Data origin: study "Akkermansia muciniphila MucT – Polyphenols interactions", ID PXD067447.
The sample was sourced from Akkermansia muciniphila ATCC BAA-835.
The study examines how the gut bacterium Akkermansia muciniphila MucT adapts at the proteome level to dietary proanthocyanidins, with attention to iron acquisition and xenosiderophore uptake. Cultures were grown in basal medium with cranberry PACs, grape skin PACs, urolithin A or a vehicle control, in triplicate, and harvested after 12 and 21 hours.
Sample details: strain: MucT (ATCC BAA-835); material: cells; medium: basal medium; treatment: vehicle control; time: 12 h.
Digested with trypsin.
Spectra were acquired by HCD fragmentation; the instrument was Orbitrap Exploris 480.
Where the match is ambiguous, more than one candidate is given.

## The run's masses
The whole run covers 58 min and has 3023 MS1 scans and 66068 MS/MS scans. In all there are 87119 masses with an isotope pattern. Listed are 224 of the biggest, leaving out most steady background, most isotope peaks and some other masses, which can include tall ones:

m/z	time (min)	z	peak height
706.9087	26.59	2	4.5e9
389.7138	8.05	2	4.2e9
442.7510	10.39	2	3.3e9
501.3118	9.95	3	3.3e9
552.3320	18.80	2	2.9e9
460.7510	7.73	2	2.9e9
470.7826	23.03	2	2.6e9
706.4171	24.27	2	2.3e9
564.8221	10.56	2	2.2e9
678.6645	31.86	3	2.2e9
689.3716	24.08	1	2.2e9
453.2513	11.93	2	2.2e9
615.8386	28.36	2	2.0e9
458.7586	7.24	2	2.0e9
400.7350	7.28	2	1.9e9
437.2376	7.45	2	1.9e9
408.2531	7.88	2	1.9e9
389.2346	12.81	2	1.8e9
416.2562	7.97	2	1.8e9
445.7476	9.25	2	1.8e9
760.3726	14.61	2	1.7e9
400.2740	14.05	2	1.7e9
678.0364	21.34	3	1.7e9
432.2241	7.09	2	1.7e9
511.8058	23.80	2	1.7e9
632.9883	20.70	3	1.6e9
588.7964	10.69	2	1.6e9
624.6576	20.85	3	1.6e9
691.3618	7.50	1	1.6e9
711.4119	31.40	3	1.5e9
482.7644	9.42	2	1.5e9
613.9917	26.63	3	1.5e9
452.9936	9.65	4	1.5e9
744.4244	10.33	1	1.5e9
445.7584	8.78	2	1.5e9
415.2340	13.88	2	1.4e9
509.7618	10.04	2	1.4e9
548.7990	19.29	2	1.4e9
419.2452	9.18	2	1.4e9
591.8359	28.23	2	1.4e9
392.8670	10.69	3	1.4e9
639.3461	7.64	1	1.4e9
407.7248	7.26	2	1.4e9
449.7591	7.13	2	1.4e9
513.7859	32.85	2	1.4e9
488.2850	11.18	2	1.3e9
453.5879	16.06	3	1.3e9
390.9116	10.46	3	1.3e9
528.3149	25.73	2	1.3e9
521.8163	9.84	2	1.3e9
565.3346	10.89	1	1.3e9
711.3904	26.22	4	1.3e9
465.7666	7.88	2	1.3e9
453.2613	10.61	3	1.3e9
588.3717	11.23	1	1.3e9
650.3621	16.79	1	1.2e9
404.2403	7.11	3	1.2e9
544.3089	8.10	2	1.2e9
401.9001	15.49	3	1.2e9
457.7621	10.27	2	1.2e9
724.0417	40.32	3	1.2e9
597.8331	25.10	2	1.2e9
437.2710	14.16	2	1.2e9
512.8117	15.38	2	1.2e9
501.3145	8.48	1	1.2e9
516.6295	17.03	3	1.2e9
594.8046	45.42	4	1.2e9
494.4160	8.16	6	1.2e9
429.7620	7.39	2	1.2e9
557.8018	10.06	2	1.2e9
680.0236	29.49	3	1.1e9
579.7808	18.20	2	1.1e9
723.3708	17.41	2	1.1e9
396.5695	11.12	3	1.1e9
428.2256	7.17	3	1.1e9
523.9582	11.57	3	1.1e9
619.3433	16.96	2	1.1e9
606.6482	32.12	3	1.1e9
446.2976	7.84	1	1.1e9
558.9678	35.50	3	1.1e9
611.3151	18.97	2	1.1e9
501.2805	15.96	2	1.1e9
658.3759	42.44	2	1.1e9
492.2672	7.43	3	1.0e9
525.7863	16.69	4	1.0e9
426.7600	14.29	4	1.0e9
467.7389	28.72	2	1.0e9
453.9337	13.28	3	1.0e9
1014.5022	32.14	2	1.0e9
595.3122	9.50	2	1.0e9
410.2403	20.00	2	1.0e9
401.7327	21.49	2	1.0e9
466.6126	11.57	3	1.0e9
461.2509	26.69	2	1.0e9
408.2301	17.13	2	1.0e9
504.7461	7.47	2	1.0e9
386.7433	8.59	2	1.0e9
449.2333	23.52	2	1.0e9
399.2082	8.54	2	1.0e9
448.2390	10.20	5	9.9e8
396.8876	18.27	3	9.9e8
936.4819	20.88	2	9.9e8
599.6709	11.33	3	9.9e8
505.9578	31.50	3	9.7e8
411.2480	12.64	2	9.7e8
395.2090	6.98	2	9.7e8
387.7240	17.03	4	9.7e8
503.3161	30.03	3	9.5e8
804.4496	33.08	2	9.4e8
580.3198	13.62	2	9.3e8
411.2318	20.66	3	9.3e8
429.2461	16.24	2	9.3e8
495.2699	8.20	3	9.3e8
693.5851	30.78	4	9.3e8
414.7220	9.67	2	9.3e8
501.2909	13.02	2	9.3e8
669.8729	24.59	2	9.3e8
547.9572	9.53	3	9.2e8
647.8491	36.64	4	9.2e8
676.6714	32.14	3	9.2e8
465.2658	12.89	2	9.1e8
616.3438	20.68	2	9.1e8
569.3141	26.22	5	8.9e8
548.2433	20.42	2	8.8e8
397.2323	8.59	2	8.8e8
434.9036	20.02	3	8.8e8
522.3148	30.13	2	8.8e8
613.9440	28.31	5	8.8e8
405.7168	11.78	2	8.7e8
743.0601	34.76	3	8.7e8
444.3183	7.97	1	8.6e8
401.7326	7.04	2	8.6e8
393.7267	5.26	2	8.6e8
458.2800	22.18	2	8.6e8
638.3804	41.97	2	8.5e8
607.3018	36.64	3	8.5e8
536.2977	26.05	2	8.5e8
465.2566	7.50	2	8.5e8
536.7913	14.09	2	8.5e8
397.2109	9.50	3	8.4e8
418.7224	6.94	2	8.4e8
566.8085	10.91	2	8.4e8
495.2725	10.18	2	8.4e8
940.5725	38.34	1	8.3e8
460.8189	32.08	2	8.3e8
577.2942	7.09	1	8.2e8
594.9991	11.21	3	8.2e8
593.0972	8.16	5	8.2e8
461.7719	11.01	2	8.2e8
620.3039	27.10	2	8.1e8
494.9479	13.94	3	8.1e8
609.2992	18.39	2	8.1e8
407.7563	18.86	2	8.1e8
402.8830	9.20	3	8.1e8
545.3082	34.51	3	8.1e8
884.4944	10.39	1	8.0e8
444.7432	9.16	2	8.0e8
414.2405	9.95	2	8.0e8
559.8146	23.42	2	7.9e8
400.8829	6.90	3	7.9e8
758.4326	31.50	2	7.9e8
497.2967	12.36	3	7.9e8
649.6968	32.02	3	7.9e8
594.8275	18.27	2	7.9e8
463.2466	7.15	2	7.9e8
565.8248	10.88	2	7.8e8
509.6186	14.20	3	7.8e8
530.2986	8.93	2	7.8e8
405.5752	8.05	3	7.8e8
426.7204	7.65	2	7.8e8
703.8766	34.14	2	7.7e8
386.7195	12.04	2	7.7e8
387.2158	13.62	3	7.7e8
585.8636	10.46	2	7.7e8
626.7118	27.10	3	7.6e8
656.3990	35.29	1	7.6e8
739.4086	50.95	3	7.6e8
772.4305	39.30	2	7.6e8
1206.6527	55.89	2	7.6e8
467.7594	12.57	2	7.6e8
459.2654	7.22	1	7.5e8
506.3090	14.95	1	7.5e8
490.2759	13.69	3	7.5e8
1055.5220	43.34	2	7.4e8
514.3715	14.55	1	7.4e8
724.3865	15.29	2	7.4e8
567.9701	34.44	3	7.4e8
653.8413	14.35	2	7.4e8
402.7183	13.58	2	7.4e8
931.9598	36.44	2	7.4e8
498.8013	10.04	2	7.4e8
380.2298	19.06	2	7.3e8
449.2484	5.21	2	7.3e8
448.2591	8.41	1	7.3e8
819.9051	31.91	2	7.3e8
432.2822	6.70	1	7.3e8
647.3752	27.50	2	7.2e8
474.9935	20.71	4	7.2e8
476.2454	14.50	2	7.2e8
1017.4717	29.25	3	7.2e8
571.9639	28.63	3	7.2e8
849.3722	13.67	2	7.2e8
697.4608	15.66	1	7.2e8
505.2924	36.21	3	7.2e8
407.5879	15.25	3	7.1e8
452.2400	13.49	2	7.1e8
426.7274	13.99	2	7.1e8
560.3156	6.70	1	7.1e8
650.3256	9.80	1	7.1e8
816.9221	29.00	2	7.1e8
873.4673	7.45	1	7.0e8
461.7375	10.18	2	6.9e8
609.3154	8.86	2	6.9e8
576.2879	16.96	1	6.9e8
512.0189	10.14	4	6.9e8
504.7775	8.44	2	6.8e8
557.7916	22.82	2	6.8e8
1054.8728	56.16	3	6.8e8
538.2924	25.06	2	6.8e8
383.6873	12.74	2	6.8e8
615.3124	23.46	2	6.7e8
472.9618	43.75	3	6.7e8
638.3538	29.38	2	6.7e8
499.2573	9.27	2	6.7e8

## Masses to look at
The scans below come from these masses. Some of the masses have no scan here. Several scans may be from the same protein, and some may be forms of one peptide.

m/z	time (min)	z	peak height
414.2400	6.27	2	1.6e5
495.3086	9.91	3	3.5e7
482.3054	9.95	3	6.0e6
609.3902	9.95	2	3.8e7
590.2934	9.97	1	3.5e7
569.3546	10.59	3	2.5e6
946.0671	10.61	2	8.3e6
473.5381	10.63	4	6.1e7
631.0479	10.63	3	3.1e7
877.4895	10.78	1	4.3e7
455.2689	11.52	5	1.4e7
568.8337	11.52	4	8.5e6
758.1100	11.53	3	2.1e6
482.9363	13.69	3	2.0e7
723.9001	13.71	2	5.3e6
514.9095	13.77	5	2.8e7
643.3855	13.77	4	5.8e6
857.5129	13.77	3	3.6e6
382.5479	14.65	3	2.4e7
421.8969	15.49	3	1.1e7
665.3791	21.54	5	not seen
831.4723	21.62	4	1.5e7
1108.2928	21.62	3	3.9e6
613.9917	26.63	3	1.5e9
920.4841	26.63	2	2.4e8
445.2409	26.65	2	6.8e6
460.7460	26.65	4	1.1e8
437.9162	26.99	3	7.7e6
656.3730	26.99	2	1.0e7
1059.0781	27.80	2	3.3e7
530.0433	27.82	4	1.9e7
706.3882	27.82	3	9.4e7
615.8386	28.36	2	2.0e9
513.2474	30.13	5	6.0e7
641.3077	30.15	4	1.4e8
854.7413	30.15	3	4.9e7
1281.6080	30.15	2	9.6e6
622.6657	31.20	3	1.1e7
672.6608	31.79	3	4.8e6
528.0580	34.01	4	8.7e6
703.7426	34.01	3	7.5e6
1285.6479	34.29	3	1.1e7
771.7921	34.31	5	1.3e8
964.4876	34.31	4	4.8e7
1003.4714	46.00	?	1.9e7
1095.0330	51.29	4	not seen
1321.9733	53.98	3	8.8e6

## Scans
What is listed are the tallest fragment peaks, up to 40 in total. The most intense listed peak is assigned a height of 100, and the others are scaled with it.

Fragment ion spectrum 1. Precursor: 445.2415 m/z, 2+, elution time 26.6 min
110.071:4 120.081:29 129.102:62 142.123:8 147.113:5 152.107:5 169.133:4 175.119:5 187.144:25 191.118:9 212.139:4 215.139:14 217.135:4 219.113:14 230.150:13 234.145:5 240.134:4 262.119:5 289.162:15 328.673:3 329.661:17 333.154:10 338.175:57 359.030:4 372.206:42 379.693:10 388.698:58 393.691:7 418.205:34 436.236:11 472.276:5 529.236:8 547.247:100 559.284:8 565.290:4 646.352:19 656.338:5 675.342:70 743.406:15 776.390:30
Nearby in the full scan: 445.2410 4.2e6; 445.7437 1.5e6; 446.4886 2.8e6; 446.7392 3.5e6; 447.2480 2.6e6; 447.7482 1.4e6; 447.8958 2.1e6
Sequence: LTKEEGGR - 99%
Source protein: Elongation factor Tu (tuf, B2UQY9)
Fragment assignments:
175.119	y1
289.162	y3
418.205	y4
547.247	y5
675.342	y6
338.175	y6^2
776.390	y7
388.698	y7^2
215.139	b2
472.276	b4
529.236	y5-18
329.661	y6-17^2
379.693	y7-18^2
187.144	a2
436.236	p-18^2
212.139	int TK-18
230.150	int TK

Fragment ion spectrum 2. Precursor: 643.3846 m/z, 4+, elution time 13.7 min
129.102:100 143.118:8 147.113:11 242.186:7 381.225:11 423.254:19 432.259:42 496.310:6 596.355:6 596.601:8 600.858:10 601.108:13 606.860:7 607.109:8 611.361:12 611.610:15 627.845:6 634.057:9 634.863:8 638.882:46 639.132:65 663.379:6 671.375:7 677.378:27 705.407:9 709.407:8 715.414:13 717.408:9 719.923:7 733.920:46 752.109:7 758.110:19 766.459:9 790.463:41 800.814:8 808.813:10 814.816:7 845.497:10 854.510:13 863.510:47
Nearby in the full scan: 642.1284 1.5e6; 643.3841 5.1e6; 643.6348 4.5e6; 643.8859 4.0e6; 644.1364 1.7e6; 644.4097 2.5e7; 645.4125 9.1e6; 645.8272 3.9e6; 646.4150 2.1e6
Sequence: GLKKEDIERGQVIIKPGTVKPHK - 99%
Source protein: Elongation factor Tu (tuf, B2UQY9)
Fragment assignments:
147.113	y1
381.225	y3
766.459	y7
863.510	y8
432.259	y8^2
496.310	y9^2
596.355	y16^3
634.057	y17^3
715.414	y19^3
758.110	y20^3
800.814	y21^3
600.858	y21^4
671.375	b6
627.845	b11^2
677.378	b12^2
733.920	b13^2
790.463	b14^2
854.510	b15^2
808.813	b22^3
129.102	y1-18
845.497	y8-18
423.254	y8-18^2
143.118	a2
638.882	p-18^4
639.132	p-17^4
242.186	int LK
601.108	y21^4 13C

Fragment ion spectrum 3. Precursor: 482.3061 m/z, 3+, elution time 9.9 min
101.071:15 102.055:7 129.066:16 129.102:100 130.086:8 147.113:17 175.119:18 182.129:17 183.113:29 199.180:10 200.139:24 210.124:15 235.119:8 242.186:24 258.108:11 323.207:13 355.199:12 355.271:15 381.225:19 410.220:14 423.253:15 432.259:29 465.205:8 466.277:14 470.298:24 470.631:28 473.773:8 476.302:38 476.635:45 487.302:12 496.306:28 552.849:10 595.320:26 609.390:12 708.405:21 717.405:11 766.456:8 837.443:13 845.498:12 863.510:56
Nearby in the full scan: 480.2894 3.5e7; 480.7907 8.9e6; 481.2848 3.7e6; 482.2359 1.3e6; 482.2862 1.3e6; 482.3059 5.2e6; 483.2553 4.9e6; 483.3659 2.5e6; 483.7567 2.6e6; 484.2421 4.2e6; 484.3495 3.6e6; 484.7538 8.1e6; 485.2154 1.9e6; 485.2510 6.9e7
Relative to scan 2, this peptide measures about 1125.61 Da lighter. Recurring here: that scan's y1, y3, y7, y8, y8^2 and y9^2.
Sequence: QVIIKPGTVKPHK - 99%
Source protein: Elongation factor Tu (tuf, B2UQY9)
Fragment assignments:
147.113	y1
381.225	y3
766.456	y7
863.510	y8
432.259	y8^2
496.306	y9^2
552.849	y10^2
609.390	y11^2
129.102	y1-18
130.086	y1-17
845.498	y8-18
423.253	y8-18^2
487.302	y9-18^2
210.124	b2-18
323.207	b3-18
101.071	a1
200.139	a2
476.302	p-18^3
235.119	int PH
242.186	int IK
355.199	int PGTV
355.271	int IIK
476.635	p-18^3 13C

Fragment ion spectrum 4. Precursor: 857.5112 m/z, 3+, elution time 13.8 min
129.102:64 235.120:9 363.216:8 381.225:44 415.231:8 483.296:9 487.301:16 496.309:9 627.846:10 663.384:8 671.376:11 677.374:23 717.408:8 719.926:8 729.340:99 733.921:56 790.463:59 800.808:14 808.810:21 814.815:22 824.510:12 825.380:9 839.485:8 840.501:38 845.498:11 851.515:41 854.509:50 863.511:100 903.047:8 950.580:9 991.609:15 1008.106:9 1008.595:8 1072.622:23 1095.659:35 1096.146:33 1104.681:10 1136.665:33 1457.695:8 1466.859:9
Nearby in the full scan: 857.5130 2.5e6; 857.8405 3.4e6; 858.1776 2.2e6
Same neutral mass as scan 2, in a different charge state and at about the same time. Shared peaks include that scan's b12^2, b13^2, b14^2, b15^2, y3, y8, y9^2 and y21^3.
Sequence: GLKKEDIERGQVIIKPGTVKPHK - 99%
Source protein: Elongation factor Tu (tuf, B2UQY9)
Fragment assignments:
381.225	y3
863.511	y8
991.609	y9
496.309	y9^2
1104.681	y10
950.580	y17^2
1008.106	y18^2
1072.622	y19^2
1136.665	y20^2
800.808	y21^3
671.376	b6
627.846	b11^2
677.374	b12^2
1466.859	b13
733.921	b13^2
790.463	b14^2
854.509	b15^2
903.047	b16^2
1095.659	b20^2
129.102	y1-18
363.216	y3-18
845.498	y8-18
487.301	y9-18^2
851.515	p-18^3
235.120	int PH
483.296	int PGTVK

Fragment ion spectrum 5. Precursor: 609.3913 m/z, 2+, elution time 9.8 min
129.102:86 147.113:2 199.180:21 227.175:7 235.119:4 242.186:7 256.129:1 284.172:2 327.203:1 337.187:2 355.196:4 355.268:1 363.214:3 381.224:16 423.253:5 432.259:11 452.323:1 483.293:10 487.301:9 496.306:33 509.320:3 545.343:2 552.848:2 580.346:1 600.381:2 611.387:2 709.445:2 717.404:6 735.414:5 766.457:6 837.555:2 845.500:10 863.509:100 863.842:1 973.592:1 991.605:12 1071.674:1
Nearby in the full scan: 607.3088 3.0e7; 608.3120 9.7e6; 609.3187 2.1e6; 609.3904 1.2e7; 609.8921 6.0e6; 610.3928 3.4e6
Compared with scan 3, this peptide measures about 227.13 Da lighter. The two peak together, so the shorter may have broken off the longer in the ion source. Recurring here: that scan's y1, y3, y7, y8, y8^2, y9^2 and y10^2.
Sequence: IIKPGTVKPHK - 99%
Source protein: Elongation factor Tu (tuf, B2UQY9)
Fragment assignments:
147.113	y1
284.172	y2
381.224	y3
509.320	y4
766.457	y7
863.509	y8
432.259	y8^2
991.605	y9
496.306	y9^2
552.848	y10^2
227.175	b2
355.268	b3
452.323	b4
837.555	b8
1071.674	b10
129.102	y1-18
363.214	y3-18
845.500	y8-18
423.253	y8-18^2
973.592	y9-18
487.301	y9-18^2
199.180	a2
600.381	p-18^2
235.119	int PH
242.186	int IK
256.129	int PGT
355.196	int PGTV
483.293	int PGTVK
580.346	int PGTVKP

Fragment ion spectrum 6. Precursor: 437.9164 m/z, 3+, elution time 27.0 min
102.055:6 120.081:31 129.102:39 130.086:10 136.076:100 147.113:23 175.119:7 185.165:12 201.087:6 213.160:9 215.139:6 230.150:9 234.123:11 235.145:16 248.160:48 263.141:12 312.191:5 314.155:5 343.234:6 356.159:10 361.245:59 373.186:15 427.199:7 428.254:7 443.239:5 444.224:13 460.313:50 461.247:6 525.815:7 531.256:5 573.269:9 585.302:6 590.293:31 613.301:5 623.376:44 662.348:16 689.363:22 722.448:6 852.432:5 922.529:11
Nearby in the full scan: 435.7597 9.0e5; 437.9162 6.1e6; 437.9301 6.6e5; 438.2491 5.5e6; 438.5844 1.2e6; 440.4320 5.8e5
Sequence: NFKAEVYVLTK - 99%
Source protein: Elongation factor Tu (tuf, B2UQY9)
Fragment assignments:
147.113	y1
248.160	y2
361.245	y3
460.313	y4
623.376	y5
312.191	y5^2
722.448	y6
922.529	y8
525.815	y9^2
461.247	b4
590.293	b5
689.363	b6
852.432	b7
129.102	y1-18
130.086	y1-17
230.150	y2-18
343.234	y3-18
373.186	b3-17
443.239	b4-18
444.224	b4-17
573.269	b5-17
234.123	a2
185.165	int VL-28
201.087	int AE
213.160	int VL
215.139	int LT
235.145	int VY-28
263.141	int VY
428.254	int KAEV
102.055	imm. E
120.081	imm. F
136.076	imm. Y

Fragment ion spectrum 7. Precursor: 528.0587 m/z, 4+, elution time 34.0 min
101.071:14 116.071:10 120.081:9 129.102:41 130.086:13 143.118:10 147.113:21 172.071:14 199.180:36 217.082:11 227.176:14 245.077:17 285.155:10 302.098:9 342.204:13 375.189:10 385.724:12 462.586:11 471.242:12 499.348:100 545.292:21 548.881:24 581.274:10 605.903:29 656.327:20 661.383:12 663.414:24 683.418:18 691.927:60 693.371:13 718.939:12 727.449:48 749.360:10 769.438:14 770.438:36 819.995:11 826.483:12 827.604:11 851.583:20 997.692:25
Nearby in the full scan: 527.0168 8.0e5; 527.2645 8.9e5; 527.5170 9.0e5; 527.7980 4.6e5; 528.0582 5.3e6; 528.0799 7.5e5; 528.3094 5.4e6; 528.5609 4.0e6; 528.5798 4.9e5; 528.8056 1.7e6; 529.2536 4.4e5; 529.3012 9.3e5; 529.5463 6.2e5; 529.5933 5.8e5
Sequence: LLDEGQAGDNVGLLLRGLKK - 99%
Source protein: Elongation factor Tu (tuf, B2UQY9)
Fragment assignments:
147.113	y1
997.692	y9
499.348	y9^2
548.881	y10^2
605.903	y11^2
663.414	y12^2
691.927	y13^2
727.449	y14^2
819.995	y16^2
227.176	b2
342.204	b3
471.242	b4
656.327	b6
129.102	y1-18
130.086	y1-17
683.418	y13-17^2
718.939	y14-17^2
199.180	a2
217.082	int DE-28
245.077	int DE
302.098	int DEG
101.071	imm. Q

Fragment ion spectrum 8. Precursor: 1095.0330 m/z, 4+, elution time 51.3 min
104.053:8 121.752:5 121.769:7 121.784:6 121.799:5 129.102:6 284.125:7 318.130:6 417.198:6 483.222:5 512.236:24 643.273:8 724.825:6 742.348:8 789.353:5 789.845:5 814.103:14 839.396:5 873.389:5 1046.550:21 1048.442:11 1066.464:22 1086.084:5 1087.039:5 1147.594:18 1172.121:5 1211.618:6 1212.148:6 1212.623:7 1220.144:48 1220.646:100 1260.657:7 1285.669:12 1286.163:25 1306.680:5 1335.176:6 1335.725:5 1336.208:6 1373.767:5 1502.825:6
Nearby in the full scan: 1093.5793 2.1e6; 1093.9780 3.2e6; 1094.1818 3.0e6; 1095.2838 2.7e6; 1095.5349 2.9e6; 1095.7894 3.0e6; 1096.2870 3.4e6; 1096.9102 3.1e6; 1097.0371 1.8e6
Sequence: TTDVTGCC[Propionamide]TLPEGVEMVMPGDNVNLEVQLITPIAMEKAMR - 35%
Source protein: Elongation factor Tu (tuf, B2UQY9), if the peptide is right
Fragment assignments:
1046.550	y9
1147.594	y10
1373.767	y12
1220.144	y22^2
1285.669	y23^2
318.130	b3
417.198	b4
1066.464	b10
1211.618	y22-17^2
1048.442	b10-18
284.125	int PEG
483.222	int PGDNV
512.236	int PEGVE
643.273	int PEGVEM
104.053	imm. M
1220.646	y22^2 13C
1286.163	y23^2 13C

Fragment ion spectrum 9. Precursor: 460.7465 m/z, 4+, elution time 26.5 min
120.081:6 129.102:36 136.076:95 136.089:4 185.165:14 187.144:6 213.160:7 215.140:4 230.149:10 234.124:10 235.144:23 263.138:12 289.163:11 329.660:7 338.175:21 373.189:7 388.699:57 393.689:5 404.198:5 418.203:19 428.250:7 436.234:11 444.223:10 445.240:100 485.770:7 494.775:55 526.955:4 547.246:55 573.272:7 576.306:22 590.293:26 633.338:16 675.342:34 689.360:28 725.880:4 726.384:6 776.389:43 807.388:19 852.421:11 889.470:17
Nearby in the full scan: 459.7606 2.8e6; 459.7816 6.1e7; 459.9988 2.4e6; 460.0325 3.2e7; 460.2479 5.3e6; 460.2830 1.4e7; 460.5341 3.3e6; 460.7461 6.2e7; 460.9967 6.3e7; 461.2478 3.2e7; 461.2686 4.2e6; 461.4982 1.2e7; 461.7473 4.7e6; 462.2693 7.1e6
Relative to scan 6, this peptide measures about 528.23 Da heavier. Recurring here: that scan's b5, b6 and b7. Moved by the same mass, divided by the ion's charge: that scan's y1 to 675.342 (y6 here), y2 to 776.389 (y7 here), y3 to 889.470 (y8 here), y5^2 to 576.306 (y10^2 here).
Sequence: NFKAEVYVLTKEEGGR - 99%
Source protein: Elongation factor Tu (tuf, B2UQY9)
Fragment assignments:
289.163	y3
418.203	y4
547.246	y5
675.342	y6
338.175	y6^2
776.389	y7
388.699	y7^2
889.470	y8
445.240	y8^2
494.775	y9^2
576.306	y10^2
725.880	y13^2
526.955	y14^3
590.293	b5
689.360	b6
852.421	b7
329.660	y6-17^2
436.234	y8-18^2
485.770	y9-18^2
373.189	b3-17
444.223	b4-17
573.272	b5-17
234.124	a2
185.165	int VL-28
187.144	int LT-28
213.160	int VL
215.140	int LT
230.149	int TK
235.144	int VY-28
263.138	int VY
428.250	int KAEV
120.081	imm. F
136.076	imm. Y
726.384	y13^2 13C

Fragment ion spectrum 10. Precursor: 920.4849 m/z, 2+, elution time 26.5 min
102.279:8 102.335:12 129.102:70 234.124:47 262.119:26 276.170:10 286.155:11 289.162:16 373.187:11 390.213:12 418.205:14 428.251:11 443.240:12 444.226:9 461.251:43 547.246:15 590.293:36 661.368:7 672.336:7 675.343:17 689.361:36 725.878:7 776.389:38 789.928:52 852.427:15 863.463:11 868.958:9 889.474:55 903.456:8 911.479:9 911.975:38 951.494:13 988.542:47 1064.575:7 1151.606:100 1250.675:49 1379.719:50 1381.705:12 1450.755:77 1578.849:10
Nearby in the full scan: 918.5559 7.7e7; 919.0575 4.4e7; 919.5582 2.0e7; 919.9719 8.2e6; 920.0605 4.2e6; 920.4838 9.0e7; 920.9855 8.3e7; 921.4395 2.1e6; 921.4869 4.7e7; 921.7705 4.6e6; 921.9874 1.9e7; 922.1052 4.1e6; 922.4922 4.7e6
Same neutral mass as scan 9, at another charge and at about the same time. Shared peaks include scan 9's b7, y3, y4, y5, y6, y7, y8 and y13^2.
Sequence: NFKAEVYVLTKEEGGR - 99%
Source protein: Elongation factor Tu (tuf, B2UQY9)
Fragment assignments:
289.162	y3
418.205	y4
547.246	y5
675.343	y6
776.389	y7
889.474	y8
988.542	y9
1151.606	y10
1250.675	y11
1379.719	y12
1450.755	y13
725.878	y13^2
1578.849	y14
789.928	y14^2
863.463	y15^2
262.119	b2
390.213	b3
461.251	b4
590.293	b5
689.361	b6
852.427	b7
951.494	b8
1064.575	b9
373.187	b3-17
443.240	b4-18
444.226	b4-17
672.336	b6-17
234.124	a2
661.368	a6
911.479	p-18^2
911.975	p-17^2
276.170	int FK
428.251	int KAEV

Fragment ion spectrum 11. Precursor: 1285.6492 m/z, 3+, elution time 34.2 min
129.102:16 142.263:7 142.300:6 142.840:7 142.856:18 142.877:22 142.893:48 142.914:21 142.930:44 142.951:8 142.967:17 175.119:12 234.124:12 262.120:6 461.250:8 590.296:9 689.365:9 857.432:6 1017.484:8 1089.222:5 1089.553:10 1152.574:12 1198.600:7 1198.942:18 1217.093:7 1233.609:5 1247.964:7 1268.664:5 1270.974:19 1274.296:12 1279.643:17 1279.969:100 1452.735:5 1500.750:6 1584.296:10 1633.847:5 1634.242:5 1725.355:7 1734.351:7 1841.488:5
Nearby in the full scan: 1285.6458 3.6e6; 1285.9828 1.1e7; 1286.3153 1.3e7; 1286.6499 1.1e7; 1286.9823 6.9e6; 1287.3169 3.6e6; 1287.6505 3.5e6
Compared with scan 9, this peptide measures about 2014.97 Da heavier. The peaks in common include scan 9's b5 and b6. Moved by the same mass, divided by the ion's charge: scan 9's y8^2 to 1452.735 (y23^2 here).
Sequence: NFKAEVYVLTKEEGGRHTPFFNNYRPQFYFR - 90%
Source protein: Elongation factor Tu (tuf, B2UQY9)
Fragment assignments:
175.119	y1
857.432	y6
1017.484	y15^2
1217.093	y19^2
1452.735	y23^2
262.120	b2
461.250	b4
590.296	b5
689.365	b6
1152.574	b20^2
234.124	a2
1279.643	p-18^3
1279.969	p-17^3

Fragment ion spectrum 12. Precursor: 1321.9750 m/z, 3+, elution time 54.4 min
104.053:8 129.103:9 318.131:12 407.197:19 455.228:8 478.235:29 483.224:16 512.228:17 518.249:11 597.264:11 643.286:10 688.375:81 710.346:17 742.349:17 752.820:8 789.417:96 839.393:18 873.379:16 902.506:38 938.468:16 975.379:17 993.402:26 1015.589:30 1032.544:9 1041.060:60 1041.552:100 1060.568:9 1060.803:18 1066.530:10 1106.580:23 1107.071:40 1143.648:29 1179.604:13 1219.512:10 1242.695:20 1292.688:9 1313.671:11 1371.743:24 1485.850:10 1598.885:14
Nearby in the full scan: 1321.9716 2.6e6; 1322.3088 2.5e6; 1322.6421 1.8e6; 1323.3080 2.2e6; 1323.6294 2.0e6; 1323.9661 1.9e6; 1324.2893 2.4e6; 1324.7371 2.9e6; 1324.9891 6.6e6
Sequence: TTDVTGCCTLPEGVEM[Oxidation]VMPGDNVNLEVQLITPIAMEK - 70% / TTDVTGCCTLPEGVEMVM[Oxidation]PGDNVNLEVQLITPIAMEK - 20%
Source protein: Elongation factor Tu (tuf, B2UQY9)
Fragment assignments (best match):
407.197	y3
478.235	y4
688.375	y6
789.417	y7
902.506	y8
1015.589	y9
1143.648	y10
1371.743	y12
1598.885	y14
1041.060	y19^2
1106.580	y20^2
318.131	b3
518.249	b5
129.103	y1-18
1032.544	y19-17^2
483.224	int PGDNV
597.264	int PGDNVN
104.053	imm. M

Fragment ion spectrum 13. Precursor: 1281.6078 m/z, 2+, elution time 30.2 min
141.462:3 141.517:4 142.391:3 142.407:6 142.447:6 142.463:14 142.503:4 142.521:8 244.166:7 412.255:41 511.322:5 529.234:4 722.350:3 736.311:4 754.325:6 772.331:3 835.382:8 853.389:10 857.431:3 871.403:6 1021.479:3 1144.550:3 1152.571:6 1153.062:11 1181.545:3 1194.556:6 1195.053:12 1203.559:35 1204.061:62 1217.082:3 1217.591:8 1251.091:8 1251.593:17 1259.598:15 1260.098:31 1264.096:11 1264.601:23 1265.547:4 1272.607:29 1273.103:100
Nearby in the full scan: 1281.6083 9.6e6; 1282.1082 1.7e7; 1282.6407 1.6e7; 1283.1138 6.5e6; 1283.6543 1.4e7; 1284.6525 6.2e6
Sequence: EEGGRHTPFFNNYRPQFYFR - 90%
Source protein: Elongation factor Tu (tuf, B2UQY9)
Fragment assignments:
857.431	y6
1152.571	y18^2
1217.082	y19^2
529.234	b5
853.389	b14^2
1194.556	b19^2
1272.607	p-18^2
1273.103	p-17^2
1195.053	b19^2 13C
1217.591	y19^2 13C

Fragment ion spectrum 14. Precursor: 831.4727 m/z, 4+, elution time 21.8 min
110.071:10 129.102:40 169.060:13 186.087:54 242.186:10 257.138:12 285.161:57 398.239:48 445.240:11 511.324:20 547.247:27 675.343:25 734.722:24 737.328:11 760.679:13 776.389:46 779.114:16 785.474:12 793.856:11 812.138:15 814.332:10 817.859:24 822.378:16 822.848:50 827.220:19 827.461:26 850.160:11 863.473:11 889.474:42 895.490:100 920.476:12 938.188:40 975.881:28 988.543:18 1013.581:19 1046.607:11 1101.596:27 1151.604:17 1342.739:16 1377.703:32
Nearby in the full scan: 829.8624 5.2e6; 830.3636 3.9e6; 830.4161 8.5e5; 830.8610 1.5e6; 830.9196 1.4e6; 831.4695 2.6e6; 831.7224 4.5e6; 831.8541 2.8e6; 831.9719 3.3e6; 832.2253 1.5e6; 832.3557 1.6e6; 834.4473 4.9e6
Relative to scan 9, this peptide measures about 1482.90 Da heavier. Recurring here: scan 9's y5, y6, y7, y8 and y8^2.
Sequence: GQVIIKPGTVKPHKNFKAEVYVLTKEEGGR - 90%
Source protein: Elongation factor Tu (tuf, B2UQY9)
Fragment assignments:
547.247	y5
675.343	y6
776.389	y7
889.474	y8
445.240	y8^2
988.543	y9
1151.604	y10
920.476	y16^2
1101.596	y19^2
734.722	y19^3
1342.739	y24^2
895.490	y24^3
938.188	y25^3
975.881	y26^3
1013.581	y27^3
1046.607	y28^3
186.087	b2
398.239	b4
511.324	b5
779.114	b21^3
812.138	b22^3
169.060	b2-17
827.220	p-17^4
242.186	int IK
110.071	imm. H

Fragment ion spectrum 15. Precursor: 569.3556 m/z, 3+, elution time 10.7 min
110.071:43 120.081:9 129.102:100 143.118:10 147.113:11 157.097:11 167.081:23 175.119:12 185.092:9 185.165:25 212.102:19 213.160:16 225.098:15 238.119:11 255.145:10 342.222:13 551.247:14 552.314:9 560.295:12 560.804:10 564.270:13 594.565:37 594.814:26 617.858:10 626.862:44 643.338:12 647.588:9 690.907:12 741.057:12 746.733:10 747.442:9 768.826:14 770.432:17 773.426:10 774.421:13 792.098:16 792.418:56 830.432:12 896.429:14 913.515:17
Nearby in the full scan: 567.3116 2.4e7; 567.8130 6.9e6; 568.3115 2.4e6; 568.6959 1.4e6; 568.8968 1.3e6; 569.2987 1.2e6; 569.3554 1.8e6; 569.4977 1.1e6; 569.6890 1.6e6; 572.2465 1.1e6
Sequence: VIIKPGTVKPHKNFK - 90%
Source protein: Elongation factor Tu (tuf, B2UQY9)
Fragment assignments:
147.113	y1
770.432	y6
626.862	y11^2
690.907	y12^2
213.160	b2
129.102	y1-18
617.858	y11-18^2
185.165	a2
110.071	imm. H
120.081	imm. F

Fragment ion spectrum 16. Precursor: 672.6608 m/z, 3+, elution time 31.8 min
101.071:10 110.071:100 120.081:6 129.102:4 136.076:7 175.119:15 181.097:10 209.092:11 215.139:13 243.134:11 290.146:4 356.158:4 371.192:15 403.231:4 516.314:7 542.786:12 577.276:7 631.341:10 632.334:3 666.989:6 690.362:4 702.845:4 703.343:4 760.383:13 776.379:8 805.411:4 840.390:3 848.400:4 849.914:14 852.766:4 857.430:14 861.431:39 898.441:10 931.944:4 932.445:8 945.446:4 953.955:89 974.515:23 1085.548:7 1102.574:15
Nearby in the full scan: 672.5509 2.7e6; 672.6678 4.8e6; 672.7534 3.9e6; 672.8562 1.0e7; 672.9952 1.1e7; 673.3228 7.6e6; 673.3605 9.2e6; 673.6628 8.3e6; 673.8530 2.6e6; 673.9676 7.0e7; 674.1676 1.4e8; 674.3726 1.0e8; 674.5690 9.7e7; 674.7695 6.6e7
Sequence: HT[Dehydrated]PFFNNYRPQFYFR - 90%
Source protein: Elongation factor Tu (tuf, B2UQY9)
Fragment assignments:
175.119	y1
760.383	y5
857.430	y6
702.845	y10^2
776.379	y11^2
849.914	y12^2
898.441	y13^2
840.390	b7
666.989	p-17^3
101.071	imm. Q
110.071	imm. H
120.081	imm. F
136.076	imm. Y
703.343	y10^2 13C

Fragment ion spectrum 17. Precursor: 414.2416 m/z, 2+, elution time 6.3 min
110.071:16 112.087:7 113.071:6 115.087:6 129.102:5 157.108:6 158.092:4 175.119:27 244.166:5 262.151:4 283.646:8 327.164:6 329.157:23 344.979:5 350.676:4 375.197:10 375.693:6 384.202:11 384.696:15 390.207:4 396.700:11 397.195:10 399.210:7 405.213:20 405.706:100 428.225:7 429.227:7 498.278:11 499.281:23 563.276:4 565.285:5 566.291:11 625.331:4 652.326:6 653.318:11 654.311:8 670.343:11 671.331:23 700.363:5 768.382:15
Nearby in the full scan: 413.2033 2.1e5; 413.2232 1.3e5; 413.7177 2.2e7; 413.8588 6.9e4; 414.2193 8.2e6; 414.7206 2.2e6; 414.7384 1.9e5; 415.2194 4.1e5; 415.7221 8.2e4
Sequence: no reliable match
A peptide near this m/z would explain some peaks: RGDVHSR [z=2] - y1 175.119, y2 262.151, b3 329.157, y3 399.210, b4 428.225, y4 498.278, b5 565.285

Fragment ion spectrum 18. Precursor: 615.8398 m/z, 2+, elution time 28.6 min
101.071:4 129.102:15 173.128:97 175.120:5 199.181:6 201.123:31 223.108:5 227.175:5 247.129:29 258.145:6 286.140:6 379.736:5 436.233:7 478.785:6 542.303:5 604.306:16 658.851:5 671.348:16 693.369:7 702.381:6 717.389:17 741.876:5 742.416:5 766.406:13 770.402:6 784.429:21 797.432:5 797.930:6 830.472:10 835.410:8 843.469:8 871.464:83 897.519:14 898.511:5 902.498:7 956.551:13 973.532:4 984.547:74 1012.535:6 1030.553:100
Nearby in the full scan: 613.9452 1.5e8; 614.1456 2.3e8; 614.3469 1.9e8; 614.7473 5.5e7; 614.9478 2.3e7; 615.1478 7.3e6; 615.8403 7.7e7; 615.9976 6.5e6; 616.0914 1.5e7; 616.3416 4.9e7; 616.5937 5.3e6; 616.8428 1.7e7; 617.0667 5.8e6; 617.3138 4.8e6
Sequence: TVGAGRISEILD - 99%
Source protein: Elongation factor Tu (tuf, B2UQY9)
Fragment assignments:
247.129	y2
902.498	y8
973.532	y9
1030.553	y10
201.123	b2
258.145	b3
542.303	b6
742.416	b8
871.464	b9
436.233	b9^2
984.547	b10
1012.535	y10-18
173.128	a2
843.469	a9
956.551	a10
199.181	int IL-28
227.175	int IL

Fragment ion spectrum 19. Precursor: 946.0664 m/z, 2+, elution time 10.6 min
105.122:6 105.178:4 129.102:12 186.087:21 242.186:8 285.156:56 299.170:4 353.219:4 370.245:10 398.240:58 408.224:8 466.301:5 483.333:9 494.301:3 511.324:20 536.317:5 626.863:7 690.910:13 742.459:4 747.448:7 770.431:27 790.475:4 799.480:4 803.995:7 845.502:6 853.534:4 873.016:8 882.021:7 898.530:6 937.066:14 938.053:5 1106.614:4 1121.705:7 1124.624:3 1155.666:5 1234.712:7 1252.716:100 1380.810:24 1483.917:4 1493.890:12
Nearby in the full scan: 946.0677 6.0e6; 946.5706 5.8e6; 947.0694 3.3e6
Compared with scan 15, the neutral mass is about 185.07 Da heavier. The two peak together, so the shorter may have broken off the longer in the ion source. Shared peaks include scan 15's y6, y11^2 and y12^2. Moved by the same mass: that scan's b2 to 398.240 (b4 here).
Sequence: GQVIIKPGTVKPHKNFK - 99%
Source protein: Elongation factor Tu (tuf, B2UQY9)
Fragment assignments:
408.224	y3
536.317	y4
770.431	y6
898.530	y7
1155.666	y10
1252.716	y11
626.863	y11^2
1380.810	y12
690.910	y12^2
1493.890	y13
747.448	y13^2
803.995	y14^2
853.534	y15^2
186.087	b2
285.156	b3
398.240	b4
511.324	b5
1121.705	b11
1483.917	b14
742.459	b14^2
799.480	b15^2
873.016	b16^2
129.102	y1-18
1234.712	y11-18
494.301	b5-17
790.475	b15-18^2
370.245	a4
483.333	a5
937.066	p-18^2
242.186	int IK

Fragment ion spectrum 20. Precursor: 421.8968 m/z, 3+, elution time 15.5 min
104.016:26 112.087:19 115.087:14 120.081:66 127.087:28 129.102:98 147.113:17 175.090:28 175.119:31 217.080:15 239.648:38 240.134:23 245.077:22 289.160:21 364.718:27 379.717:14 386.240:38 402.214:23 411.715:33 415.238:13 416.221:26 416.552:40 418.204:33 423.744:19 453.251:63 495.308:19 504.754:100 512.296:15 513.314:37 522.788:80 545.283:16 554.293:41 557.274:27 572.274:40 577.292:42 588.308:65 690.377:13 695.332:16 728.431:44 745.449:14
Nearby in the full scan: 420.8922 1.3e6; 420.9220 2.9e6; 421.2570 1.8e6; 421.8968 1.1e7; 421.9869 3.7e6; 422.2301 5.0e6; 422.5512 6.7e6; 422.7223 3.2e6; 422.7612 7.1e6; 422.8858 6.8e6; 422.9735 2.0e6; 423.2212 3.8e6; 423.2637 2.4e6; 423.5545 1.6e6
Sequence: AMRFAIREGGR - 99%
Source protein: Elongation factor Tu (tuf, B2UQY9)
Fragment assignments:
175.119	y1
289.160	y3
418.204	y4
379.717	y7^2
453.251	y8^2
577.292	b5
690.377	b6
423.744	b7^2
545.283	b10^2
557.274	y5-17
522.788	y9-17^2
588.308	y10-17^2
175.090	a2
416.221	p-17^3
112.087	imm. R-17
120.081	imm. F

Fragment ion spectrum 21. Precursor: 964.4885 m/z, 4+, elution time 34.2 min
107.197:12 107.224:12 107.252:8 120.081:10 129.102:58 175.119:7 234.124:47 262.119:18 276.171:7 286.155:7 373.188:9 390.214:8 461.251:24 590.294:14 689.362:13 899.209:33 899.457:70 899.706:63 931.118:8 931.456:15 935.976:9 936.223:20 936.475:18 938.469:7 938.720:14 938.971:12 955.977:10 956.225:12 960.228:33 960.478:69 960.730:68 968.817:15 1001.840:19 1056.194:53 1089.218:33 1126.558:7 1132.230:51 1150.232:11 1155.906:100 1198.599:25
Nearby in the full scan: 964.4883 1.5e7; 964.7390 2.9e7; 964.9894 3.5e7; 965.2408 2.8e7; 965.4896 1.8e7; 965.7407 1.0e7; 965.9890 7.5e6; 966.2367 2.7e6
The same neutral mass as scan 11, at another charge and at about the same time. The peaks in common include scan 11's b2, b4, b5, b6 and y1.
Sequence: NFKAEVYVLTKEEGGRHTPFFNNYRPQFYFR - 90%
Source protein: Elongation factor Tu (tuf, B2UQY9)
Fragment assignments:
175.119	y1
931.118	y22^3
968.817	y23^3
1001.840	y24^3
1056.194	y25^3
1089.218	y26^3
1132.230	y27^3
1155.906	y28^3
1198.599	y29^3
899.209	y29^4
935.976	y30^4
262.119	b2
390.214	b3
461.251	b4
590.294	b5
689.362	b6
373.188	b3-17
234.124	a2
960.228	p-17^4
276.171	int FK
120.081	imm. F
899.457	y29^4 13C
899.706	y29^4 13C2
931.456	y22^3 13C
936.223	y30^4 13C
936.475	y30^4 13C2
960.478	p-17^4 13C
960.730	p-17^4 13C2

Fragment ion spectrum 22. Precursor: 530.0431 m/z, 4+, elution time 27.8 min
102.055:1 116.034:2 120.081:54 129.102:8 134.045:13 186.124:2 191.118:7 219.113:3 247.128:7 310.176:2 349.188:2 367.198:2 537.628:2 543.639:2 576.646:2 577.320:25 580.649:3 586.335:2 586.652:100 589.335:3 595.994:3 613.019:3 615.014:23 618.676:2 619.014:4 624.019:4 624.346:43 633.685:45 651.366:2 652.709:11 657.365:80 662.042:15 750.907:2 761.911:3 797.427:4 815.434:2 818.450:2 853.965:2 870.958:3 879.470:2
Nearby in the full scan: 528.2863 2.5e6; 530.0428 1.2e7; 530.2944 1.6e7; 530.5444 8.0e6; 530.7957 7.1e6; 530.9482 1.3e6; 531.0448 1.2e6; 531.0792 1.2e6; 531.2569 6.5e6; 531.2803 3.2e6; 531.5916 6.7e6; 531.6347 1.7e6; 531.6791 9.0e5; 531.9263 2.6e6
Sequence: FAIREGGRTVGAGRISEILD - 90%
Source protein: Elongation factor Tu (tuf, B2UQY9)
Fragment assignments:
134.045	y1
247.128	y2
750.907	y15^2
815.434	y16^2
595.994	y17^3
633.685	y18^3
657.365	y19^3
219.113	b2
543.639	b16^3
879.470	b17^2
586.652	b17^3
624.346	b18^3
662.042	b19^3
116.034	y1-18
870.958	b17-17^2
191.118	a2
102.055	imm. E
120.081	imm. F

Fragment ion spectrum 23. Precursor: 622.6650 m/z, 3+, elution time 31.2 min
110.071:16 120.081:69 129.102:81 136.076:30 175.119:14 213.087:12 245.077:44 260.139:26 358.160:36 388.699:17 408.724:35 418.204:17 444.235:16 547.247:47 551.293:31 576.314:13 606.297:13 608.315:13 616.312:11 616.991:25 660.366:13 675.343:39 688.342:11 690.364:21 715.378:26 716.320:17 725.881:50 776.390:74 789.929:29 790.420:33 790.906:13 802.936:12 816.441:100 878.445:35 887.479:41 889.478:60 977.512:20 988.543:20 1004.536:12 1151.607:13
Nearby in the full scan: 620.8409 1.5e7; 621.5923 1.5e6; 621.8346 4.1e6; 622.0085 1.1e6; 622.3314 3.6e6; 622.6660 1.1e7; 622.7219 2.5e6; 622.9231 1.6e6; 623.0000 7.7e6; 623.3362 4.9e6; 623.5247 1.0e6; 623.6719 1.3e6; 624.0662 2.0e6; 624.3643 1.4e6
Compared with scan 9, this peptide measures about 26.02 Da heavier. Shared peaks include that scan's y4, y5, y6, y7, y7^2, y8 and y13^2. Moved by the same mass: that scan's b5 to 616.312, b6 to 715.378, b7 to 878.445.
Sequence: [Delta:H(2)C(2)]-NFKAEVYVLTKEEGGR - 65%
Source protein: Elongation factor Tu (tuf, B2UQY9), if the peptide is right
Fragment assignments:
175.119	y1
418.204	y4
547.247	y5
675.343	y6
776.390	y7
388.699	y7^2
889.478	y8
988.543	y9
1151.607	y10
690.364	y12^2
725.881	y13^2
789.929	y14^2
616.312	b5
715.378	b6
878.445	b7
977.512	b8
660.366	b11^2
260.139	a2
616.991	p-17^3
120.081	imm. F
136.076	imm. Y

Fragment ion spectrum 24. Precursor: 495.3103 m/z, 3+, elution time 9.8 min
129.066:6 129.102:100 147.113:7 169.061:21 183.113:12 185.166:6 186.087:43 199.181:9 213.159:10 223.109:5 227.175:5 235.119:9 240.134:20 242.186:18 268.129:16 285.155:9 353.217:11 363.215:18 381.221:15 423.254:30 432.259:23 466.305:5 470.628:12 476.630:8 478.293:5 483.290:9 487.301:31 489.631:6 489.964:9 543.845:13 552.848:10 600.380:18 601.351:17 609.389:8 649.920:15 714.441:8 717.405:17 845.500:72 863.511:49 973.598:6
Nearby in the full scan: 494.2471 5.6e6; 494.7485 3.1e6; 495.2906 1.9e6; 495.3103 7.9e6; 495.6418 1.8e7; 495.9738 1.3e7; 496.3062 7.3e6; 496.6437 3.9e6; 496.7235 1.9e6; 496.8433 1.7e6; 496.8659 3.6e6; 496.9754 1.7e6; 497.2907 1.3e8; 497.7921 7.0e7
Sequence: no peptide assigned

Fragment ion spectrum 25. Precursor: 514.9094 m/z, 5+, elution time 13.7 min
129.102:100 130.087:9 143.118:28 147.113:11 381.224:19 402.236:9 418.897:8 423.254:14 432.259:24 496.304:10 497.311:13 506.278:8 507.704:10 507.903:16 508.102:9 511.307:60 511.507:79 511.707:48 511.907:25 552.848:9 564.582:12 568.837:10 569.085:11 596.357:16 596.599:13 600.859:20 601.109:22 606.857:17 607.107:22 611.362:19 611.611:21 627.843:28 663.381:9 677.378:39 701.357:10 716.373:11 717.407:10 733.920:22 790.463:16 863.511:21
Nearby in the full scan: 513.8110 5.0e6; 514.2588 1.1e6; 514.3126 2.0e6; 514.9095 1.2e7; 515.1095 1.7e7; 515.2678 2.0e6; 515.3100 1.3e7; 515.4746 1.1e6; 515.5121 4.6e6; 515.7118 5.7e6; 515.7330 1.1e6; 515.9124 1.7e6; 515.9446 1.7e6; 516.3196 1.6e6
Same neutral mass as scan 4, in a different charge state and at about the same time. Shared peaks include that scan's b11^2, b12^2, b13^2, b14^2, y3, y8 and y9^2.
Sequence: GLKKEDIERGQVIIKPGTVKPHK - 90%
Source protein: Elongation factor Tu (tuf, B2UQY9)
Fragment assignments:
147.113	y1
381.224	y3
863.511	y8
432.259	y8^2
496.304	y9^2
552.848	y10^2
596.357	y16^3
627.843	b11^2
418.897	b11^3
677.378	b12^2
733.920	b13^2
790.463	b14^2
129.102	y1-18
130.087	y1-17
423.254	y8-18^2
143.118	a2
511.307	p-18^5
511.507	p-17^5
511.707	p-17^5 13C
511.907	p-17^5 13C2

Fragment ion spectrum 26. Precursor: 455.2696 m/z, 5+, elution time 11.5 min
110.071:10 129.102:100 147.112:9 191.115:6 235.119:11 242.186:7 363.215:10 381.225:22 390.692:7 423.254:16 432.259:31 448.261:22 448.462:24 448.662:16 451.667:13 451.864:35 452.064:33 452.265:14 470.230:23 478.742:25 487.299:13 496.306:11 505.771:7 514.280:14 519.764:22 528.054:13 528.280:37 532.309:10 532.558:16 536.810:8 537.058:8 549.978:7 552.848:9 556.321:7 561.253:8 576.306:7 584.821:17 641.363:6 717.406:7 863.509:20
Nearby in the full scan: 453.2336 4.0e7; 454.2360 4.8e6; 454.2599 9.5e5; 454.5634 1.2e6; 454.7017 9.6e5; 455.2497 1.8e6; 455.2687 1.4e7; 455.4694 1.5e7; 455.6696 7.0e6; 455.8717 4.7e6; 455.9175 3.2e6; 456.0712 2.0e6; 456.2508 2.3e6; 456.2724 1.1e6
Relative to scan 2, the neutral mass is about 298.20 Da lighter. Recurring here: that scan's y1, y3, y8, y8^2 and y9^2. Moved by the same mass, divided by the ion's charge: scan 2's b11^2 to 478.742 (b8^2 here), b12^2 to 528.280 (b9^2 here), b13^2 to 584.821 (b10^2 here), b14^2 to 641.363 (b11^2 here).
Sequence: KEDIERGQVIIKPGTVKPHK - 90%
Source protein: Elongation factor Tu (tuf, B2UQY9)
Fragment assignments:
147.112	y1
381.225	y3
191.115	y3^2
863.509	y8
432.259	y8^2
496.306	y9^2
552.848	y10^2
478.742	b8^2
528.280	b9^2
584.821	b10^2
641.363	b11^2
129.102	y1-18
363.215	y3-18
423.254	y8-18^2
487.299	y9-18^2
235.119	b4-17^2
470.230	b8-17^2
519.764	b9-17^2
576.306	b10-17^2
451.667	p-18^5
451.864	p-17^5
242.186	int IK
110.071	imm. H
452.064	p-17^5 13C
452.265	p-17^5 13C2

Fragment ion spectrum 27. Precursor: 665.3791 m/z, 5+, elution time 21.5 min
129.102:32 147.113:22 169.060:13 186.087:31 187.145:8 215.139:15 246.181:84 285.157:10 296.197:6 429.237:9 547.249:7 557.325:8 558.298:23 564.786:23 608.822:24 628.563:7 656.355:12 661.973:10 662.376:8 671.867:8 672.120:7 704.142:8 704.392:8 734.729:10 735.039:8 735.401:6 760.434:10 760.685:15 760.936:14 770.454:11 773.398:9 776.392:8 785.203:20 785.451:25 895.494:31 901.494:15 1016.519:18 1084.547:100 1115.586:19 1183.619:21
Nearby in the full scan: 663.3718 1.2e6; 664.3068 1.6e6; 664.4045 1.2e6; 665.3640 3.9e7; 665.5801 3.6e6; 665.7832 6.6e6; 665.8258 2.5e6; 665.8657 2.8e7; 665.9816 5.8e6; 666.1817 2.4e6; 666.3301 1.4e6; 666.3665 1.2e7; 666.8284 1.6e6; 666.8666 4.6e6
Same neutral mass as scan 14, at another charge and at about the same time. The peaks in common include scan 14's b2, y5, y7, y19^3 and y24^3.
Sequence: GQVIIKPGTVKPHKNFKAEVYVLTKEEGGR - 60%
Source protein: Elongation factor Tu (tuf, B2UQY9), if the peptide is right
Fragment assignments:
547.249	y5
776.392	y7
734.729	y19^3
895.494	y24^3
186.087	b2
285.157	b3
169.060	b2-17
661.973	p-17^5
Likely co-fragmented peptide: ITVDMGRPVDVK [z=2] - y1 147.113, b2 215.139, y2 246.181, b4 429.237, y7 770.454, b7 773.398, y8 901.494, y9 1016.519, b10 1084.547, y10 1115.586, b11 1183.619

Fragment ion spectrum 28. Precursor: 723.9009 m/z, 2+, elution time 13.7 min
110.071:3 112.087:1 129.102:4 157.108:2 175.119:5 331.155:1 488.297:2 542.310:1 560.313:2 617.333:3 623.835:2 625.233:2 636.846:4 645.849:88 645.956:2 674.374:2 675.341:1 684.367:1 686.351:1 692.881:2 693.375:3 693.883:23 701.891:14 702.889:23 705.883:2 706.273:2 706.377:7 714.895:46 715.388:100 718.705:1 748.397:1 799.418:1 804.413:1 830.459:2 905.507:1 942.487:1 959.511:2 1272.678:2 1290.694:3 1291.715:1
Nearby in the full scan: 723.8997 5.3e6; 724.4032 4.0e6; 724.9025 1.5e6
Sequence: FAIREGGRTVGAGR - 90%
Source protein: Elongation factor Tu (tuf, B2UQY9)
Fragment assignments:
175.119	y1
560.313	y6
830.459	y9
959.511	y10
488.297	b4
617.333	b5
674.374	b6
1272.678	b13
636.846	b13^2
157.108	y1-18
542.310	y6-18
942.487	y10-17
714.895	p-18^2
715.388	p-17^2
112.087	imm. R-17

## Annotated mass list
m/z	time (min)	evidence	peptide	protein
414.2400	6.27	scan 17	unassigned	-
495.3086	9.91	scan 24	unassigned	-
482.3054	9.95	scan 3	QVIIKPGTVKPHK	tuf
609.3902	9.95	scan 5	IIKPGTVKPHK	tuf
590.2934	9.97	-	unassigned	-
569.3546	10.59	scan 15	VIIKPGTVKPHKNFK	tuf
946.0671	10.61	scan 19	GQVIIKPGTVKPHKNFK	tuf
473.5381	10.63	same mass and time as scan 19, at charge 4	GQVIIKPGTVKPHKNFK	tuf
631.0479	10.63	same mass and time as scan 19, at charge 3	GQVIIKPGTVKPHKNFK	tuf
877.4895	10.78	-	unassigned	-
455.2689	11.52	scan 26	KEDIERGQVIIKPGTVKPHK	tuf
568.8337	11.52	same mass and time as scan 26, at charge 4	KEDIERGQVIIKPGTVKPHK	tuf
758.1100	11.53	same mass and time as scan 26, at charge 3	KEDIERGQVIIKPGTVKPHK	tuf
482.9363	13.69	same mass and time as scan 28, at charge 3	FAIREGGRTVGAGR	tuf
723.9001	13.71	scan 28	FAIREGGRTVGAGR	tuf
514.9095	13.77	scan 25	GLKKEDIERGQVIIKPGTVKPHK	tuf
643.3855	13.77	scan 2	GLKKEDIERGQVIIKPGTVKPHK	tuf
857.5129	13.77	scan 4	GLKKEDIERGQVIIKPGTVKPHK	tuf
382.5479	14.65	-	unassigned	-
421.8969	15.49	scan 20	AMRFAIREGGR	tuf
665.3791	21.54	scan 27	GQVIIKPGTVKPHKNFKAEVYVLTKEEGGR (uncertain)	tuf, if the peptide is right
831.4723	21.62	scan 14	GQVIIKPGTVKPHKNFKAEVYVLTKEEGGR	tuf
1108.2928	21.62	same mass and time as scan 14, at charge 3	GQVIIKPGTVKPHKNFKAEVYVLTKEEGGR	tuf
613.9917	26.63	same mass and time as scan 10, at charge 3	NFKAEVYVLTKEEGGR	tuf
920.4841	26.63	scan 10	NFKAEVYVLTKEEGGR	tuf
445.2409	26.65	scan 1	LTKEEGGR	tuf
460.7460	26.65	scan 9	NFKAEVYVLTKEEGGR	tuf
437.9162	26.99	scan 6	NFKAEVYVLTK	tuf
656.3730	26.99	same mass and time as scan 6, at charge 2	NFKAEVYVLTK	tuf
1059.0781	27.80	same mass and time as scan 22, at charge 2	FAIREGGRTVGAGRISEILD	tuf
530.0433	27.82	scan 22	FAIREGGRTVGAGRISEILD	tuf
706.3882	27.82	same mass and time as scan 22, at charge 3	FAIREGGRTVGAGRISEILD	tuf
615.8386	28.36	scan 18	TVGAGRISEILD	tuf
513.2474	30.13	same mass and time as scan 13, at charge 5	EEGGRHTPFFNNYRPQFYFR	tuf
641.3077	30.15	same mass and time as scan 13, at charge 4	EEGGRHTPFFNNYRPQFYFR	tuf
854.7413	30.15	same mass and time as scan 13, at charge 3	EEGGRHTPFFNNYRPQFYFR	tuf
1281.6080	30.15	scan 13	EEGGRHTPFFNNYRPQFYFR	tuf
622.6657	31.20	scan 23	[Delta:H(2)C(2)]-NFKAEVYVLTKEEGGR (uncertain)	tuf, if the peptide is right
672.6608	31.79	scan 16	HT[Dehydrated]PFFNNYRPQFYFR	tuf
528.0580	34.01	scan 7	LLDEGQAGDNVGLLLRGLKK	tuf
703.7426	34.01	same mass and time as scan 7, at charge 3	LLDEGQAGDNVGLLLRGLKK	tuf
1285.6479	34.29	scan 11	NFKAEVYVLTKEEGGRHTPFFNNYRPQFYFR	tuf
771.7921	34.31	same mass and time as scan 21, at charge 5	NFKAEVYVLTKEEGGRHTPFFNNYRPQFYFR	tuf
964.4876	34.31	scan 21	NFKAEVYVLTKEEGGRHTPFFNNYRPQFYFR	tuf
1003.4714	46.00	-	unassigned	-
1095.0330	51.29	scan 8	TTDVTGCC[Propionamide]TLPEGVEMVMPGDNVNLEVQLITPIAMEKAMR (only a guess)	tuf, if the peptide is right
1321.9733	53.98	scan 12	TTDVTGCCTLPEGVEM[Oxidation]VMPGDNVNLEVQLITPIAMEK (site uncertain)	tuf

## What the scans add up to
- Scans 1, 2, 3, 4, 5, 6, 7, 9, 10, 11, 12, 13, 14, 15, 16, 18, 19, 20, 21, 22, 25, 26 and 28: 19 peptides of Elongation factor Tu (tuf, B2UQY9). These scans cover residues 265-394 of its 394 residues. Scans 8, 23 and 27 may belong here too.